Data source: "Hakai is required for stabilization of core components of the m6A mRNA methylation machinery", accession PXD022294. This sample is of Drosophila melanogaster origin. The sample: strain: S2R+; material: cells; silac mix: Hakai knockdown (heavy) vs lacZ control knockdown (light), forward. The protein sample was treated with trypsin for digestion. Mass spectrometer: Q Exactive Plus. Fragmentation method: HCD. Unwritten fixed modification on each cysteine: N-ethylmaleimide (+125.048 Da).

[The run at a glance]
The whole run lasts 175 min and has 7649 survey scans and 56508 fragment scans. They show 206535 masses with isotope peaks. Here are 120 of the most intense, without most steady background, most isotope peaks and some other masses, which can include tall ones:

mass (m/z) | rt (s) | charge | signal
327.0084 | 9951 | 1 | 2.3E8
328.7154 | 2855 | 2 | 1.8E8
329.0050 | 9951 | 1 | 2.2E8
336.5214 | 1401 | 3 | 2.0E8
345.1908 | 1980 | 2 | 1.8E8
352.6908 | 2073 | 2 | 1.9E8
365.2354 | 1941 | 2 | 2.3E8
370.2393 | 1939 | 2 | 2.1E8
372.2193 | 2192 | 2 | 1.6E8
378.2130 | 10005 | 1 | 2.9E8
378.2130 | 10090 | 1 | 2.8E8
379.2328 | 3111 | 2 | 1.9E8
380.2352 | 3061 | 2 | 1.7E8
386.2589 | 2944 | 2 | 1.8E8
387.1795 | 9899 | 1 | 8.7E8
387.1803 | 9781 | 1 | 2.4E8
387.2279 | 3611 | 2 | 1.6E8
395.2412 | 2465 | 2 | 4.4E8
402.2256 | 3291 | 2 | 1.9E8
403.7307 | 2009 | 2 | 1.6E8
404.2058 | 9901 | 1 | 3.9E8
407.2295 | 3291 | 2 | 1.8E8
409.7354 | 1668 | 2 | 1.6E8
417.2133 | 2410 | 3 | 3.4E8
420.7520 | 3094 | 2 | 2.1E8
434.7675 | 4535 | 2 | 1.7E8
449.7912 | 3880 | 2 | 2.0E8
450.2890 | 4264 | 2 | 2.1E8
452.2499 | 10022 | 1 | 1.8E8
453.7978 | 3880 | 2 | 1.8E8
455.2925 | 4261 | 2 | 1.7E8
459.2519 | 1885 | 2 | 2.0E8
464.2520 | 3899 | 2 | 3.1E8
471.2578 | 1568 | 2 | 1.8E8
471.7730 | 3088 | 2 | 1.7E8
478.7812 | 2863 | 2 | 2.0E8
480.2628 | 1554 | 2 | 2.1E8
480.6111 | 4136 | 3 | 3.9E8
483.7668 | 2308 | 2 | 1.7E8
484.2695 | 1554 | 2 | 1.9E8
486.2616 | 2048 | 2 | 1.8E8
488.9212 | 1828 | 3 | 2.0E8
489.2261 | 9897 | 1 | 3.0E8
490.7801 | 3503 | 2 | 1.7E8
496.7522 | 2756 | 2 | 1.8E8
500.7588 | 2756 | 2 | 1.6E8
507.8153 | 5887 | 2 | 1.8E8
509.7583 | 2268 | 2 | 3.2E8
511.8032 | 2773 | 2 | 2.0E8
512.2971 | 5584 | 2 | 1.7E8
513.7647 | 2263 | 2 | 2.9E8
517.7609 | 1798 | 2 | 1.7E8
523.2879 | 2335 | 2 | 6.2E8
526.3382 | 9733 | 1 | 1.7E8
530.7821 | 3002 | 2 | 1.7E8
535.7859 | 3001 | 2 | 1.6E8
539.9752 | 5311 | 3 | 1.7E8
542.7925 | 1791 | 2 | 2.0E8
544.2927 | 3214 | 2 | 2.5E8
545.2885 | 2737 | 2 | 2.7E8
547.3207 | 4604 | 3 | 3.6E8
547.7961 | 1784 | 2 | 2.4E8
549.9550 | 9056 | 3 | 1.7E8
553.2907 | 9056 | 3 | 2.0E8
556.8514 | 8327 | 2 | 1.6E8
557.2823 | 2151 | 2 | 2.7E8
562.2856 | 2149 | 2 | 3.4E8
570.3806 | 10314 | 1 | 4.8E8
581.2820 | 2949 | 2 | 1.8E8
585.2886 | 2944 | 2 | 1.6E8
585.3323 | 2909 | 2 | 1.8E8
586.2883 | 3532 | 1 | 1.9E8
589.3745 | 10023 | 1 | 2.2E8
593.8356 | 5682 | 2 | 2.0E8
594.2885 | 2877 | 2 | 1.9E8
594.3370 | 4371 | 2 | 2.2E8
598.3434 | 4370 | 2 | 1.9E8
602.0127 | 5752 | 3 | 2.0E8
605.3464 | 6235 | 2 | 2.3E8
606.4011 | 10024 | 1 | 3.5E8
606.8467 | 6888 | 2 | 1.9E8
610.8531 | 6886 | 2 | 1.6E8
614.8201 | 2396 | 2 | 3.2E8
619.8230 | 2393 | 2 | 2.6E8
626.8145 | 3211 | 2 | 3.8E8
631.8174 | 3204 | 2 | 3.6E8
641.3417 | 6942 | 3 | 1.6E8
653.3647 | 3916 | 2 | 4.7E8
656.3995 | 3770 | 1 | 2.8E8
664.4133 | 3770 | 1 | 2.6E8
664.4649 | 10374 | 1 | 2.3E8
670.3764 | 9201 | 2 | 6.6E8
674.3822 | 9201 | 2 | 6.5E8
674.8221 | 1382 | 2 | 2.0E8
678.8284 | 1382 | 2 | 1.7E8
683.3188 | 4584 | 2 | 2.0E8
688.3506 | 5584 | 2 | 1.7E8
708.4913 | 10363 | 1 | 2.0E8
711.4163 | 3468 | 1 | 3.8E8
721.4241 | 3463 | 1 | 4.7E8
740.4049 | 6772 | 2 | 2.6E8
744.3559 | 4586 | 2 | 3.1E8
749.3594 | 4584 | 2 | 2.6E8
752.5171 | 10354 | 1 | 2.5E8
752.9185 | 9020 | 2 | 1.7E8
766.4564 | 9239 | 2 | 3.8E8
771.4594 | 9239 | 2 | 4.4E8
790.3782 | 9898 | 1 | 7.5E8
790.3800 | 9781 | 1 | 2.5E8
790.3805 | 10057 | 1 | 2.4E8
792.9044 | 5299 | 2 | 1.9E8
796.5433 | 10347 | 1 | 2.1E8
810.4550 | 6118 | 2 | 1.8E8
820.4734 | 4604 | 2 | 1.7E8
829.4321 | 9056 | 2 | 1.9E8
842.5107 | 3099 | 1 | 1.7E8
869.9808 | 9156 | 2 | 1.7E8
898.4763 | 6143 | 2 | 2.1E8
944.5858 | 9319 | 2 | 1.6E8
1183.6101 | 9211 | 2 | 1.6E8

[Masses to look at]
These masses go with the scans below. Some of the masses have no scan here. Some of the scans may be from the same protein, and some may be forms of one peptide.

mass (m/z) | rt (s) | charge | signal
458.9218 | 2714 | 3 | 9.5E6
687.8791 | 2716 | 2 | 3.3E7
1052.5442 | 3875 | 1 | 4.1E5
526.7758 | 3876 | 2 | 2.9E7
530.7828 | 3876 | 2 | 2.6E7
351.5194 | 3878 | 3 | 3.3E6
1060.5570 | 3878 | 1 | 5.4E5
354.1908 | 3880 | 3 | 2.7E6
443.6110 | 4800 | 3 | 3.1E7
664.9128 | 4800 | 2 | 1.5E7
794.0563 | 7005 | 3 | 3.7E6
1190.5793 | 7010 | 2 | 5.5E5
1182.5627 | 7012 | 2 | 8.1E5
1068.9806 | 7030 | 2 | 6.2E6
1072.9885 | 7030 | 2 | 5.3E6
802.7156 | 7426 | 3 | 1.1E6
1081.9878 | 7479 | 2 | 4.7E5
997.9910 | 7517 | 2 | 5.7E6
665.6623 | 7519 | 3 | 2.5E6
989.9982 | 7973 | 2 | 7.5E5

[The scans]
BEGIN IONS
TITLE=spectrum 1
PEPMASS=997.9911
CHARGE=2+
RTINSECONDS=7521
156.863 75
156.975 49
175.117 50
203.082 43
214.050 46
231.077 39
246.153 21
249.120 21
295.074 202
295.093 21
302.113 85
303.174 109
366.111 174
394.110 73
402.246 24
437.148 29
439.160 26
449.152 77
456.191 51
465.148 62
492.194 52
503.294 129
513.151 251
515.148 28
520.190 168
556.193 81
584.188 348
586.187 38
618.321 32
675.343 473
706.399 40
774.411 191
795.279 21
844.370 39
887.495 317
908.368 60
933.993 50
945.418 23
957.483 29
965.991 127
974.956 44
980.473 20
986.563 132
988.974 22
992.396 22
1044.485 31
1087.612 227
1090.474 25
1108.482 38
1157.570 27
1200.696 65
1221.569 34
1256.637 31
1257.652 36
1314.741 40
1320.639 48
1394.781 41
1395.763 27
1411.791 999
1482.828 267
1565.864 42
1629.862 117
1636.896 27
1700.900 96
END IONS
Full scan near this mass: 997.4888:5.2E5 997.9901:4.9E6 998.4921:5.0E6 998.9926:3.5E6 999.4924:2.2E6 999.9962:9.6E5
Peak labels:
mz,ion
175.117,y1
246.153,y2
295.074,b2
303.174,y3
366.111,b3
402.246,y4
449.152,b4-CH4SO
503.294,y5
513.151,b4
520.190,b5-CH4SO
556.193,a5
584.188,b5
618.321,y6
675.343,y7
706.399,y14²⁺
774.411,y8
795.279,b7
844.370,b8-CH4SO
887.495,y9
908.368,b8
945.418,b9-CH4SO
965.991,prec-CH4SO²⁺
986.563,y10
992.396,b9-NH3
1044.485,b10-CH4SO
1087.612,y11
1090.474,b10-H2O
1108.482,b10
1157.570,b11-CH4SO
1200.696,y12
1221.569,b11
1256.637,b12-CH4SO
1314.741,y13
1320.639,b12
1411.791,y14
1482.828,y15
1565.864,y16-CH4SO
1629.862,y16
1636.896,y17-CH4SO
1700.900,y17
Call: MM[+31.9898]AM[+15.9949]APNLTVLVGDTVGAR
Estimated probability: 55%
Runners-up: M[+31.9898]MAM[+15.9949]APNLTVLVGDTVGAR (prob. 30%)

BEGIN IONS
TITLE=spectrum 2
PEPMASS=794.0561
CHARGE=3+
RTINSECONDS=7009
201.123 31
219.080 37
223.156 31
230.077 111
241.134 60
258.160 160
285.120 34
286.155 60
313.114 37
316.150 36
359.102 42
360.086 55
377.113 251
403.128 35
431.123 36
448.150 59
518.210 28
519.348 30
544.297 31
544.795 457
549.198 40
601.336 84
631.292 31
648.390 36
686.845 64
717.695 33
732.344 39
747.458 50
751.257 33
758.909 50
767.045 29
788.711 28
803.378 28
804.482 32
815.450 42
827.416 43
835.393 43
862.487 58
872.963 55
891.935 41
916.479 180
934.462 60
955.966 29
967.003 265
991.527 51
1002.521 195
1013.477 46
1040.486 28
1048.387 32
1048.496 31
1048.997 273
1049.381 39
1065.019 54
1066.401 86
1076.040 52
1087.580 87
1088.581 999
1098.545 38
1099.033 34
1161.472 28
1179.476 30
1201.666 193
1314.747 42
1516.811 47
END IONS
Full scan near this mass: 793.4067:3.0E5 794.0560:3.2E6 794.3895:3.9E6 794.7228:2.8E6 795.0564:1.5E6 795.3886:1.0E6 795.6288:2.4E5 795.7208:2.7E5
Peak labels:
mz,ion
201.123,int(LS)
219.080,int(M[+15.9949]A)
230.077,b2
313.114,b3-CH4SO
316.150,int(SDL)
359.102,b3-H2O
360.086,b3-NH3
377.113,b3
431.123,b4-NH3
448.150,b4
519.348,y4
544.795,y9²⁺
549.198,b5
601.336,y10²⁺
648.390,y5
717.695,y19³⁺
747.458,y6
751.257,b7
758.909,y13²⁺
815.450,y14²⁺
862.487,y7
872.963,y15²⁺
916.479,y16²⁺
967.003,y17²⁺
991.527,y8
1002.521,y18²⁺
1048.387,b10-H2O
1049.381,b10-NH3
1066.401,b10
1076.040,y19²⁺
1088.581,y9
1161.472,b11-H2O
1179.476,b11
1201.666,y10
1314.747,y11
1516.811,y13
Call: DNM[+15.9949]ATSDLSDILPEDVEEK[+8.0142]VK[+8.0142]
Estimated probability: 99%

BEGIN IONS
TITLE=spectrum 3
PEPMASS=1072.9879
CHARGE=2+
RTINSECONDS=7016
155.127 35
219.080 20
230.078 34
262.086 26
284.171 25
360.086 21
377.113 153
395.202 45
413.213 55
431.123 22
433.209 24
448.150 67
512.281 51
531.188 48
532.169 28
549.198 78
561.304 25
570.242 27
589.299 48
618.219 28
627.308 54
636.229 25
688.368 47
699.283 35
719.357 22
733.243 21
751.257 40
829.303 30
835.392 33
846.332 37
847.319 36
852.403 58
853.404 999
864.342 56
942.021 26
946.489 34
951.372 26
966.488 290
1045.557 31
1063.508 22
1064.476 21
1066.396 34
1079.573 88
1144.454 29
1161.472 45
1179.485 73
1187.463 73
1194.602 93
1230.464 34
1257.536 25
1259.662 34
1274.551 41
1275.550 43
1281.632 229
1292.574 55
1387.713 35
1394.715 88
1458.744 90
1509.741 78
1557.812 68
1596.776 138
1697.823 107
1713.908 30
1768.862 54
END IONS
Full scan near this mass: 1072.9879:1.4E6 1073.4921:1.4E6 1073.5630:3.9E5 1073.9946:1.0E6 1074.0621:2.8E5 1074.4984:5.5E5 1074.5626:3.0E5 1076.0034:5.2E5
Relative to scan 2, the neutral mass is about 235.19 Da lighter. Recurring here: that scan's b2, b3, b4, b5, b7, b10 and b11. Moved by the same mass: scan 2's y4 to 284.171 (y2 here), y5 to 413.213 (y3 here), y6 to 512.281 (y4 here), y7 to 627.308 (y5 here), y9 to 853.404 (y7 here).
Peak labels:
mz,ion
155.127,y1
219.080,int(M[+15.9949]A)
230.078,b2
262.086,int(NM[+15.9949])
284.171,y2
360.086,b3-NH3
377.113,b3
395.202,y3-H2O
413.213,y3
431.123,b4-NH3
448.150,b4
512.281,y4
531.188,b5-H2O
532.169,b5-NH3
549.198,b5
570.242,int(PEDVE)
618.219,b6-H2O
627.308,y5
636.229,b6
699.283,int(PEDVEE)
733.243,b7-H2O
751.257,b7
835.392,y7-H2O
846.332,b8-H2O
847.319,b8-NH3
853.404,y7
864.342,b8
951.372,b9
966.488,y8
1064.476,prec-NH3²⁺
1066.396,b10
1079.573,y9
1161.472,b11-H2O
1179.485,b11
1194.602,y10
1274.551,b12-H2O
1275.550,b12-NH3
1281.632,y11
1292.574,b12
1394.715,y12
1509.741,y13
1596.776,y14
1697.823,y15
1768.862,y16
Call: DNM[+15.9949]ATSDLSDILPEDVEEK[+8.0142]
Estimated probability: 99%

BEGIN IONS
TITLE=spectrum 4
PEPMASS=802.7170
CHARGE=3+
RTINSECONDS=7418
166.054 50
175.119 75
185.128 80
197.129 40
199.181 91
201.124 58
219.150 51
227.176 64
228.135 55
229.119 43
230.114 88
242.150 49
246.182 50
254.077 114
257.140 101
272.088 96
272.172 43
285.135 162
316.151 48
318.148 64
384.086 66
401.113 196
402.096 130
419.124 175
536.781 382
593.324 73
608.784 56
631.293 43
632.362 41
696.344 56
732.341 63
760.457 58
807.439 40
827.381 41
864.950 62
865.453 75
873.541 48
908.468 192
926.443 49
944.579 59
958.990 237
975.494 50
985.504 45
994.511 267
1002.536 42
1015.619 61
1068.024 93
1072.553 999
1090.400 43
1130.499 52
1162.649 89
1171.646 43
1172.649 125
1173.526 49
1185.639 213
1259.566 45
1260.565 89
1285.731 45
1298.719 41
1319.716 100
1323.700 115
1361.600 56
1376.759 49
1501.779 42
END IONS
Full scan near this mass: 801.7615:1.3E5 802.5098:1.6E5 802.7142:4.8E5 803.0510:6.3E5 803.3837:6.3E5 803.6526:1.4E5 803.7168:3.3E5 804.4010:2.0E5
Peak labels:
mz,ion
199.181,int(IL-CO)
201.124,int(LS)
227.176,int(IL)
229.119,int(DL)
246.182,y2
254.077,b2-H2O
272.088,b2
316.151,int(SDL)
401.113,b3-H2O
402.096,b3-NH3
419.124,b3
536.781,y9²⁺
593.324,y10²⁺
632.362,y5
807.439,y14²⁺
864.950,y15²⁺
865.453,y15²⁺ M+1
908.468,y16²⁺
958.990,y17²⁺
975.494,y8
985.504,y18-H2O²⁺
994.511,y18²⁺
1068.024,y19²⁺
1072.553,y9
1090.400,b10-H2O
1185.639,y10
1298.719,y11
Call: [+42.0106]-DNM[+15.9949]ATSDLSDILPEDVEEKVK
Estimated probability: 55%
Runners-up: another sequence or form (prob. 45%)

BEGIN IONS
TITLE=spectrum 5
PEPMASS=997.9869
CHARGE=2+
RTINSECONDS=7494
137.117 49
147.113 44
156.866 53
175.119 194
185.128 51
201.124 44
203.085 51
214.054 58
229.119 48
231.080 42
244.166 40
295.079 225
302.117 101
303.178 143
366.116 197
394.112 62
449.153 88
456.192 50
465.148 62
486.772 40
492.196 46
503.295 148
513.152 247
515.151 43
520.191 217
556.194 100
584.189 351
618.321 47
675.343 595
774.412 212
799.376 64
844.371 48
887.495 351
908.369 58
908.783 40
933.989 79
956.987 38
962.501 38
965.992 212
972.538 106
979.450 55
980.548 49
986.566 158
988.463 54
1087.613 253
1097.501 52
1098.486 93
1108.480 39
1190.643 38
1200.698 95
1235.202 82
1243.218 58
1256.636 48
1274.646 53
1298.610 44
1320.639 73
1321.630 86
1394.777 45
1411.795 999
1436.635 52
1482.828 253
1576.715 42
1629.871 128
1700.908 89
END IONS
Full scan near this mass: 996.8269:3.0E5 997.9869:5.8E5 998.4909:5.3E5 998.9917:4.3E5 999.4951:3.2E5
Peak labels:
mz,ion
175.119,y1
201.124,int(TV)
295.079,b2
303.178,y3
366.116,b3
449.153,b4-CH4SO
503.295,y5
513.152,b4
520.191,b5-CH4SO
556.194,a5
584.189,b5
618.321,y6
675.343,y7
774.412,y8
844.371,b8-CH4SO
887.495,y9
908.369,b8
965.992,prec-CH4SO²⁺
986.566,y10
1087.613,y11
1108.480,b10
1200.698,y12
1256.636,b12-CH4SO
1320.639,b12
1394.777,y14-NH3
1411.795,y14
1482.828,y15
1576.715,b15-NH3
1629.871,y16
1700.908,y17
Call: MM[+31.9898]AM[+15.9949]APNLTVLVGDTVGAR
Estimated probability: 45%
Runners-up: M[+31.9898]MAM[+15.9949]APNLTVLVGDTVGAR (prob. 45%)

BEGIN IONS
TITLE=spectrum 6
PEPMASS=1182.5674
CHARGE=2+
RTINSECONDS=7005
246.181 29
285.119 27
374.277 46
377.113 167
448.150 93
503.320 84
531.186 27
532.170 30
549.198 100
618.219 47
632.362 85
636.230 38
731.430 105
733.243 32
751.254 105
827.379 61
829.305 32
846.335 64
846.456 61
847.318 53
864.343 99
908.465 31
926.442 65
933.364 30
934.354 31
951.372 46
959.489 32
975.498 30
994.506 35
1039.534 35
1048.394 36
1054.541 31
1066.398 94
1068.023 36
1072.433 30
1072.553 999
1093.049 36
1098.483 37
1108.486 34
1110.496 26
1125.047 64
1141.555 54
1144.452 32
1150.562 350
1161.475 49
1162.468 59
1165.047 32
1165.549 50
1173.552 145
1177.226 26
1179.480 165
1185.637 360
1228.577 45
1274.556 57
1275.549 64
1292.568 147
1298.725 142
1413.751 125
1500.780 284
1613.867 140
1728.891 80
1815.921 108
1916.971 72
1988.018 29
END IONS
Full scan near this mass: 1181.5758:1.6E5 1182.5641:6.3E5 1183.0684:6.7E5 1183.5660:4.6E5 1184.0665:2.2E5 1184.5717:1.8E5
Against scan 2, this peptide measures about 16.03 Da lighter. The peaks in common include that scan's b3, b4, b5, b7, b10 and b11. Shifted by that mass: that scan's y4 to 503.320, y5 to 632.362, y6 to 731.430, y7 to 846.456, y8 to 975.498.
Peak labels:
mz,ion
246.181,y2
374.277,y3
377.113,b3
448.150,b4
503.320,y4
531.186,b5-H2O
532.170,b5-NH3
549.198,b5
618.219,b6-H2O
632.362,y5
636.230,b6
731.430,y6
733.243,b7-H2O
751.254,b7
846.335,b8-H2O
846.456,y7
847.318,b8-NH3
864.343,b8
908.465,y16²⁺
933.364,b9-H2O
934.354,b9-NH3
951.372,b9
975.498,y8
994.506,y18²⁺
1048.394,b10-H2O
1054.541,y9-H2O
1066.398,b10
1068.023,y19²⁺
1072.553,y9
1093.049,y20-CH4SO²⁺
1125.047,y20²⁺
1150.562,prec-CH4SO²⁺
1161.475,b11-H2O
1162.468,b11-NH3
1173.552,prec-H2O²⁺
1179.480,b11
1185.637,y10
1228.577,b12-CH4SO
1274.556,b12-H2O
1275.549,b12-NH3
1292.568,b12
1298.725,y11
1413.751,y12
1500.780,y13
1613.867,y14
1728.891,y15
1815.921,y16
1916.971,y17
1988.018,y18
Call: DNM[+15.9949]ATSDLSDILPEDVEEKVK
Estimated probability: 99%

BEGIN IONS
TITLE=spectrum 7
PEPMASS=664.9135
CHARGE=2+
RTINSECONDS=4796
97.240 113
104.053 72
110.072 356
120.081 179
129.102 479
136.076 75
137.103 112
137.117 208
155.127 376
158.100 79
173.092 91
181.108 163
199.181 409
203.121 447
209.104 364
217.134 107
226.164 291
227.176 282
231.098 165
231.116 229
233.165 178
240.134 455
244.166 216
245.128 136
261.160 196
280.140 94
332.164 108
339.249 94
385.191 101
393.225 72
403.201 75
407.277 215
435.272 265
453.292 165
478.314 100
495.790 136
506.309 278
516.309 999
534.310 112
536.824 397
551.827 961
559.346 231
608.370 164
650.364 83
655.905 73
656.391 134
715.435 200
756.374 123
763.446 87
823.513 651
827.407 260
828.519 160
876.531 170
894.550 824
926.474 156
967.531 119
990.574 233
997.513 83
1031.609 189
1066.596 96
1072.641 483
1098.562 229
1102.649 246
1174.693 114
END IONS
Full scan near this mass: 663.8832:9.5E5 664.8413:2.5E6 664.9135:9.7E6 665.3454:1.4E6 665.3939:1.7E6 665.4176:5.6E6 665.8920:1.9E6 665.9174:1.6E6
Peak labels:
mz,ion
110.072,immonium H
137.117,y1-H2O
155.127,y1
181.108,int(AH-CO)
199.181,a2
209.104,int(AH)
226.164,y2
227.176,b2
280.140,int(AHA)
339.249,y3
393.225,int(IAHA)
407.277,a4
435.272,b4
453.292,y4
478.314,a5
495.790,b10²⁺
506.309,b5
516.309,y10²⁺
551.827,y11²⁺
608.370,y12²⁺
650.364,b7
655.905,prec-H2O²⁺
763.446,b8
823.513,y8
876.531,b9
894.550,y9
990.574,b10
1031.609,y10
1102.649,y11
1174.693,b12
Call: LIAHAGSLINLAK[+8.0142]
Estimated probability: 99%

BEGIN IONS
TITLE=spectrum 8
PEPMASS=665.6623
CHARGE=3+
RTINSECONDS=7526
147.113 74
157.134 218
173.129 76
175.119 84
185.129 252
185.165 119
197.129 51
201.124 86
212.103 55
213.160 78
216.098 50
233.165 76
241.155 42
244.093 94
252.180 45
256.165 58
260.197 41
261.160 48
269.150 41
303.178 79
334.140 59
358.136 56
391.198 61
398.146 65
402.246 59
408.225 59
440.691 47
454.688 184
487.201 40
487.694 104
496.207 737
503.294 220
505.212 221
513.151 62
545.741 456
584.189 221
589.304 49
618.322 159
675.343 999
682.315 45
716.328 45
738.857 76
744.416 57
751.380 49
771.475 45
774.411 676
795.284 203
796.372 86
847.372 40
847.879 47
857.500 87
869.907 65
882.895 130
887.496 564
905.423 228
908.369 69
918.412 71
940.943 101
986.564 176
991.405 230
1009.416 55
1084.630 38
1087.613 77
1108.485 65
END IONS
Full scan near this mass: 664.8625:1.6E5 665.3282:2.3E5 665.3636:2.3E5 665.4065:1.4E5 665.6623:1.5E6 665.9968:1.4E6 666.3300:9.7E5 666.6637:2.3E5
Peak labels:
mz,ion
173.129,int(TV-CO)
175.119,y1
185.165,int(VL-CO)
201.124,int(TV)
212.103,int(PN)
213.160,int(VL)
303.178,y3
402.246,y4
503.294,y5
513.151,b4
584.189,b5
618.322,y6
675.343,y7
774.411,y8
795.284,b7
887.496,y9
908.369,b8
986.564,y10
991.405,b9-H2O
1009.416,b9
1087.613,y11
1108.485,b10
Call: M[+31.9898]M[+15.9949]AMAPNLTVLVGDTVGAR
Estimated probability: 40%
Runners-up: M[+31.9898]MAM[+15.9949]APNLTVLVGDTVGAR (prob. 30%); MM[+31.9898]AM[+15.9949]APNLTVLVGDTVGAR (prob. 15%)

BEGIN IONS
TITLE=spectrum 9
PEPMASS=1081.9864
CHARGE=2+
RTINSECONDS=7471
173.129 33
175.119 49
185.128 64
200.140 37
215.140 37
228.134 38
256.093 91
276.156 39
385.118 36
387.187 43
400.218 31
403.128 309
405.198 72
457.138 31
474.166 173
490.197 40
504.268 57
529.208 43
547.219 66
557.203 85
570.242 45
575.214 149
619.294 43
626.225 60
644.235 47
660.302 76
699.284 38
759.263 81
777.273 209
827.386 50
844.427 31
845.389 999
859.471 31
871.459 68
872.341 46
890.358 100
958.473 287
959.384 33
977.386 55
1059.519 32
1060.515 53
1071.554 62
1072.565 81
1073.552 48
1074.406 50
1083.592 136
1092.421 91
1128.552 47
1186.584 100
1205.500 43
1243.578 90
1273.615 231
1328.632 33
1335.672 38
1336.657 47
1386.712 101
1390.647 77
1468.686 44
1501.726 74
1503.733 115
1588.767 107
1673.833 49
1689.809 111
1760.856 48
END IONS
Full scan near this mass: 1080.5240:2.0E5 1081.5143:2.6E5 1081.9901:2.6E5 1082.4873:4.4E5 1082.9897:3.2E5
Peak labels:
mz,ion
256.093,b2
276.156,y2
385.118,b3-H2O
387.187,y3-H2O
403.128,b3
405.198,y3
457.138,b4-NH3
474.166,b4
504.268,y4
547.219,a5
557.203,b5-H2O
570.242,int(PEDVE)
575.214,b5
619.294,y5
644.235,b6-H2O
699.284,int(PEDVEE)
759.263,b7-H2O
777.273,b7
827.386,y7-H2O
845.389,y7
872.341,b8-H2O
890.358,b8
958.473,y8
959.384,b9-H2O
977.386,b9
1071.554,y9
1072.565,y9 M+1
1074.406,b10-H2O
1092.421,b10
1186.584,y10
1205.500,b11
1273.615,y11
1386.712,y12
1501.726,y13
1588.767,y14
1689.809,y15
1760.856,y16
Call: [+26.0157]-DNM[+15.9949]ATSDLSDILPEDVEEK
Estimated probability: 80%
Runners-up: another sequence or form (prob. 20%)

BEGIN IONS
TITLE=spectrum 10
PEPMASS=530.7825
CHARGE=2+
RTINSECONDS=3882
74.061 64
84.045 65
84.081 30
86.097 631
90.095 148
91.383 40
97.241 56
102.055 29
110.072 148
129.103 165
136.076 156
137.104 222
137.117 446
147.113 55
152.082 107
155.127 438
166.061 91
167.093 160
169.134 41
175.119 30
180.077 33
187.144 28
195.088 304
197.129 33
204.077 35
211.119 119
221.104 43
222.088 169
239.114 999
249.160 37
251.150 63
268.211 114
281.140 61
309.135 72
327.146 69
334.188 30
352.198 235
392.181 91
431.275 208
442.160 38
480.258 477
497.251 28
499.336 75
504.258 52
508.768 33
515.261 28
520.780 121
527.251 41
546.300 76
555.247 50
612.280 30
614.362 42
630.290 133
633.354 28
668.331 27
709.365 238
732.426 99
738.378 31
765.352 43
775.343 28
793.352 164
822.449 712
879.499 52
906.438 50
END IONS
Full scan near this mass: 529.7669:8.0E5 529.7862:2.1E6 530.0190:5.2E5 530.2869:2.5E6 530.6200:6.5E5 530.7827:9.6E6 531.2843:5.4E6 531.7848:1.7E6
Peak labels:
mz,ion
74.061,a1
86.097,immonium L/I
110.072,immonium H
136.076,immonium Y
137.117,y1-H2O
155.127,y1
211.119,a2
221.104,b2-H2O
239.114,b2
251.150,int(HL)
268.211,y2
334.188,b3-H2O
352.198,b3
392.181,int(LYD)
431.275,y3
442.160,int(YDY)
480.258,y7²⁺
497.251,b4-H2O
515.261,b4
546.300,y4
555.247,int(LYDY)
612.280,b5-H2O
630.290,b5
709.365,y5
775.343,b6-H2O
793.352,b6
822.449,y6
906.438,b7
Call: THLYDYLK[+8.0142]
Estimated probability: 99%

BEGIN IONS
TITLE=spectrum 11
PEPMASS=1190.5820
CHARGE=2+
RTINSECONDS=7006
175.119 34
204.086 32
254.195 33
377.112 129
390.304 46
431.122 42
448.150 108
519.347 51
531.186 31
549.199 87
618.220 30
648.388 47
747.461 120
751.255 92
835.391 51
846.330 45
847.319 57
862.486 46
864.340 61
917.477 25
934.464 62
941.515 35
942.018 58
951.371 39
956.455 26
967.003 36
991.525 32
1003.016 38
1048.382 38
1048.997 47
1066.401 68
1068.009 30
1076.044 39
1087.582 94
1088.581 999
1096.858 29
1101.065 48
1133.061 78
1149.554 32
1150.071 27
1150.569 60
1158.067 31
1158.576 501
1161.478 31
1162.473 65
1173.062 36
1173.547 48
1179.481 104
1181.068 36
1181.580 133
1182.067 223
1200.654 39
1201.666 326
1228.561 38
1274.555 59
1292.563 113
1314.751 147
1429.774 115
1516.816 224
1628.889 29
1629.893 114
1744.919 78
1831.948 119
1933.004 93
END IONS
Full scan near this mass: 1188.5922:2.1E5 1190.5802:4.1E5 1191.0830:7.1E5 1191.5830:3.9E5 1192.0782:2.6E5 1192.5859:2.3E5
Same neutral mass as scan 2, in a different charge state and at about the same time. Recurring here: scan 2's y7, y8, y9, y10, y11, y13, y17²⁺ and y19²⁺.
Peak labels:
mz,ion
254.195,y2
377.112,b3
390.304,y3
431.122,b4-NH3
448.150,b4
519.347,y4
531.186,b5-H2O
549.199,b5
618.220,b6-H2O
648.388,y5
747.461,y6
751.255,b7
846.330,b8-H2O
847.319,b8-NH3
862.486,y7
864.340,b8
951.371,b9
967.003,y17²⁺
991.525,y8
1048.382,b10-H2O
1066.401,b10
1076.044,y19²⁺
1088.581,y9
1101.065,y20-CH4SO²⁺
1133.061,y20²⁺
1158.576,prec-CH4SO²⁺
1161.478,b11-H2O
1179.481,b11
1181.580,prec-H2O²⁺
1182.067,prec-NH3²⁺
1201.666,y10
1274.555,b12-H2O
1292.563,b12
1314.751,y11
1429.774,y12
1516.816,y13
1629.893,y14
1744.919,y15
1831.948,y16
1933.004,y17
Call: DNM[+15.9949]ATSDLSDILPEDVEEK[+8.0142]VK[+8.0142]
Estimated probability: 99%

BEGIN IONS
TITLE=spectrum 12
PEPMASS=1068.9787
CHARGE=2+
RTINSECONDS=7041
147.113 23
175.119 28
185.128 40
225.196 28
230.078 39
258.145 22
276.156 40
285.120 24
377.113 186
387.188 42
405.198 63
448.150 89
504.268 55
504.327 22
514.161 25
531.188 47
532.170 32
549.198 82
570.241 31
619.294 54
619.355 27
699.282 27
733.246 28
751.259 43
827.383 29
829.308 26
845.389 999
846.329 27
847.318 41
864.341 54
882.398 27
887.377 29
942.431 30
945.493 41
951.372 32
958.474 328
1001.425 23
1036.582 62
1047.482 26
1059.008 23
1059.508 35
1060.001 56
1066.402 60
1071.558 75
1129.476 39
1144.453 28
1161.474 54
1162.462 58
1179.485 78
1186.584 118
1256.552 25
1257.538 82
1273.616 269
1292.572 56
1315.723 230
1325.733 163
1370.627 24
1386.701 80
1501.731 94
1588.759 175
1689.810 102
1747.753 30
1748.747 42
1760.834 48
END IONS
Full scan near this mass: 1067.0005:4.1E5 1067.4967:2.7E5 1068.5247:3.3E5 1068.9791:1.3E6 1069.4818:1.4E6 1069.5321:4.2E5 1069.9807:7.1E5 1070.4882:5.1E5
Against scan 3, the neutral mass is about 8.02 Da lighter. Recurring here: that scan's b4, b5, b7, b8, b9, b10, b11 and b12. Shifted by that mass: that scan's y1 to 147.113, y2 to 276.156, y3 to 405.198, y4 to 504.268, y5 to 619.294.
Peak labels:
mz,ion
147.113,y1
230.078,b2
258.145,y2-H2O
276.156,y2
377.113,b3
387.188,y3-H2O
405.198,y3
448.150,b4
504.268,y4
531.188,b5-H2O
532.170,b5-NH3
549.198,b5
570.241,int(PEDVE)
619.294,y5
699.282,int(PEDVEE)
733.246,b7-H2O
751.259,b7
827.383,y7-H2O
845.389,y7
846.329,b8-H2O
847.318,b8-NH3
864.341,b8
887.377,b9-CH4SO
951.372,b9
958.474,y8
1066.402,b10
1071.558,y9
1161.474,b11-H2O
1162.462,b11-NH3
1179.485,b11
1186.584,y10
1273.616,y11
1292.572,b12
1386.701,y12
1501.731,y13
1588.759,y14
1689.810,y15
1760.834,y16
Call: DNM[+15.9949]ATSDLSDILPEDVEEK
Estimated probability: 99%

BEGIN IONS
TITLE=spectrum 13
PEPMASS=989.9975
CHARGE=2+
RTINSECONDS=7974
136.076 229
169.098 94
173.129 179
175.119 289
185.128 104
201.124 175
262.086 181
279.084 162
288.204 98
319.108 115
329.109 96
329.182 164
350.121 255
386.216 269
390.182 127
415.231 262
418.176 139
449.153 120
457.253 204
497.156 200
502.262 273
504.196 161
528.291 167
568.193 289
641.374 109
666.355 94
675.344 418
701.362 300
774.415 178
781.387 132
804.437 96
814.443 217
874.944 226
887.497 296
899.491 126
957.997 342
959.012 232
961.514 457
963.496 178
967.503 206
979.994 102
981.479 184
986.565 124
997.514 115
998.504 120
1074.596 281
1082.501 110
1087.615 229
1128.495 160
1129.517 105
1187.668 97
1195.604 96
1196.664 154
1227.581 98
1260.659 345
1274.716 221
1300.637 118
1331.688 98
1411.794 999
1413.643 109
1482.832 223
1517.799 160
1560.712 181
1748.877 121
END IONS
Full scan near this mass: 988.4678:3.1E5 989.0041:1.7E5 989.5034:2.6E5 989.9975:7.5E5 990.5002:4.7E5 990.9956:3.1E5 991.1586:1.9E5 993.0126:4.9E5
Peak labels:
mz,ion
175.119,y1
279.084,b2
329.182,int(NLT)
350.121,b3
497.156,b4
504.196,b5-CH4SO
568.193,b5
675.344,y7
774.415,y8
887.497,y9
957.997,prec-CH4SO²⁺
981.479,prec-NH3²⁺
986.565,y10
1087.615,y11
1411.794,y14
1482.832,y15
1560.712,b15-NH3
Call: MM[+15.9949]AM[+15.9949]APNLTVLVGDTVGAR
Estimated probability: 55%
Runners-up: M[+15.9949]MAM[+15.9949]APNLTVLVGDTVGAR (prob. 45%)

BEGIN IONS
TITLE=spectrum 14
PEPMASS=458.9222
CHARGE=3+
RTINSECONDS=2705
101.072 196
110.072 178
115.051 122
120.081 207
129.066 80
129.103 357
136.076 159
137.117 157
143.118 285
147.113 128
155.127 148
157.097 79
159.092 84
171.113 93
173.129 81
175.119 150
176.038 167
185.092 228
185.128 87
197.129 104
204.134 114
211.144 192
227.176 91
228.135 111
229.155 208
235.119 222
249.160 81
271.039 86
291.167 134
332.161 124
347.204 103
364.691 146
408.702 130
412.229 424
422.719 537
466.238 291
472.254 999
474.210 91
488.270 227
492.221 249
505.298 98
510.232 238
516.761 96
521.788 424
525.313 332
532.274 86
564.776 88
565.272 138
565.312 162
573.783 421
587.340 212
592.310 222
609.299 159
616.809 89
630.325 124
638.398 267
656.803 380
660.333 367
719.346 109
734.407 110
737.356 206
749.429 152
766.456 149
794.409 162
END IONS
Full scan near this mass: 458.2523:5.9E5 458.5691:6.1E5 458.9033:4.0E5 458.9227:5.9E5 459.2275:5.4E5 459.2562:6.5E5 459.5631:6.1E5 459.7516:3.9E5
Peak labels:
mz,ion
101.072,immonium Q
110.072,immonium H
137.117,y1-H2O
155.127,y1
235.119,b2
412.229,y4
492.221,b5-H2O
510.232,b5
525.313,y5
609.299,b6
638.398,y6
719.346,b7-H2O
737.356,b7
749.429,y7-NH3
766.456,y7
Call: HPSSTVQILGAEK[+8.0142]
Estimated probability: 99%

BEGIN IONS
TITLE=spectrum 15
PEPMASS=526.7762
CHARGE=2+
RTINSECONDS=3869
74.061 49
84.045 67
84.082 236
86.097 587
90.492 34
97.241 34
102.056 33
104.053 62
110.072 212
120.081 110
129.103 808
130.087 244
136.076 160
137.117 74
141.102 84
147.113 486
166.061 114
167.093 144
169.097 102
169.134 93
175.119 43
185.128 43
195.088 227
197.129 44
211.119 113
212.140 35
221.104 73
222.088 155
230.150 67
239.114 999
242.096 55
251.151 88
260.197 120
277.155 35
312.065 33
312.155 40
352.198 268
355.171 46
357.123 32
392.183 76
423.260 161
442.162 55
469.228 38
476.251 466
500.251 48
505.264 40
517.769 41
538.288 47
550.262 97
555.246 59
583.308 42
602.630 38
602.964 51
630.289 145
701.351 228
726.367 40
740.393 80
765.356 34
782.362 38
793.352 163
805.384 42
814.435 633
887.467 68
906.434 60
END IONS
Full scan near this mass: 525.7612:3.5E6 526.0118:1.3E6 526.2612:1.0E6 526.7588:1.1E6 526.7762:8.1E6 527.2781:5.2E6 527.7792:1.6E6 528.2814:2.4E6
Against scan 10, this peptide measures about 8.01 Da lighter. Recurring here: scan 10's b2, b3, b5, b6 and b7. Shifted by that mass: scan 10's y1 to 147.113, y2 to 260.197, y3 to 423.260, y4 to 538.288, y5 to 701.351.
Peak labels:
mz,ion
74.061,a1
84.082,immonium K-NH3
86.097,immonium L/I
110.072,immonium H
129.103,y1-H2O
130.087,y1-NH3
136.076,immonium Y
147.113,y1
211.119,a2
221.104,b2-H2O
239.114,b2
251.151,int(HL)
260.197,y2
277.155,int(LY)
352.198,b3
392.183,int(LYD)
423.260,y3
442.162,int(YDY)
476.251,y7²⁺
517.769,prec-H2O²⁺
538.288,y4
555.246,int(LYDY)
630.289,b5
701.351,y5
765.356,a6
793.352,b6
814.435,y6
906.434,b7
Call: THLYDYLK
Estimated probability: 99%

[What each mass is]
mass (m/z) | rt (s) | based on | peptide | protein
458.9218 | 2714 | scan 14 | HPSSTVQILGAEK[+8.0142] | nop5
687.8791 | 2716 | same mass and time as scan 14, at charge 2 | HPSSTVQILGAEK[+8.0142] | nop5
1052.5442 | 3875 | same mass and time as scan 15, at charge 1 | THLYDYLK | nop5
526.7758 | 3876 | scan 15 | THLYDYLK | nop5
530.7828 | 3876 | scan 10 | THLYDYLK[+8.0142] | nop5
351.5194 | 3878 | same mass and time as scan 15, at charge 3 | THLYDYLK | nop5
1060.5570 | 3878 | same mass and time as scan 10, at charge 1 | THLYDYLK[+8.0142] | nop5
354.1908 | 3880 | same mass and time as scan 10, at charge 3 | THLYDYLK[+8.0142] | nop5
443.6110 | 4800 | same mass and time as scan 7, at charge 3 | LIAHAGSLINLAK[+8.0142] | nop5
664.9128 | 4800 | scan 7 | LIAHAGSLINLAK[+8.0142] | nop5
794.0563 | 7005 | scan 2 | DNM[+15.9949]ATSDLSDILPEDVEEK[+8.0142]VK[+8.0142] | nop5
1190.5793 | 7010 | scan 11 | DNM[+15.9949]ATSDLSDILPEDVEEK[+8.0142]VK[+8.0142] | nop5
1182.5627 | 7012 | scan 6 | DNM[+15.9949]ATSDLSDILPEDVEEKVK | nop5
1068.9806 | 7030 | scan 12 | DNM[+15.9949]ATSDLSDILPEDVEEK | nop5
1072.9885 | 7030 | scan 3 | DNM[+15.9949]ATSDLSDILPEDVEEK[+8.0142] | nop5
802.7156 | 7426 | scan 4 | [+42.0106]-DNM[+15.9949]ATSDLSDILPEDVEEKVK (uncertain) | nop5, if the peptide is right
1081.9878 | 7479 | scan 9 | [+26.0157]-DNM[+15.9949]ATSDLSDILPEDVEEK (uncertain) | nop5, if the peptide is right
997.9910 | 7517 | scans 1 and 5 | MM[+31.9898]AM[+15.9949]APNLTVLVGDTVGAR (site uncertain) | nop5
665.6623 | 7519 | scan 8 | M[+31.9898]M[+15.9949]AMAPNLTVLVGDTVGAR (site uncertain) | nop5
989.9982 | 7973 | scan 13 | MM[+15.9949]AM[+15.9949]APNLTVLVGDTVGAR (site uncertain) | nop5

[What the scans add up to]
- Scans 1, 2, 3, 5, 6, 7, 8, 10, 11, 12, 13, 14 and 15: 6 peptides of Nucleolar protein 58 (nop5, Q9VM69). These scans cover residues 216-236, 270-277 and 280-324 of its 511 residues. Scans 4 and 9 may belong here too.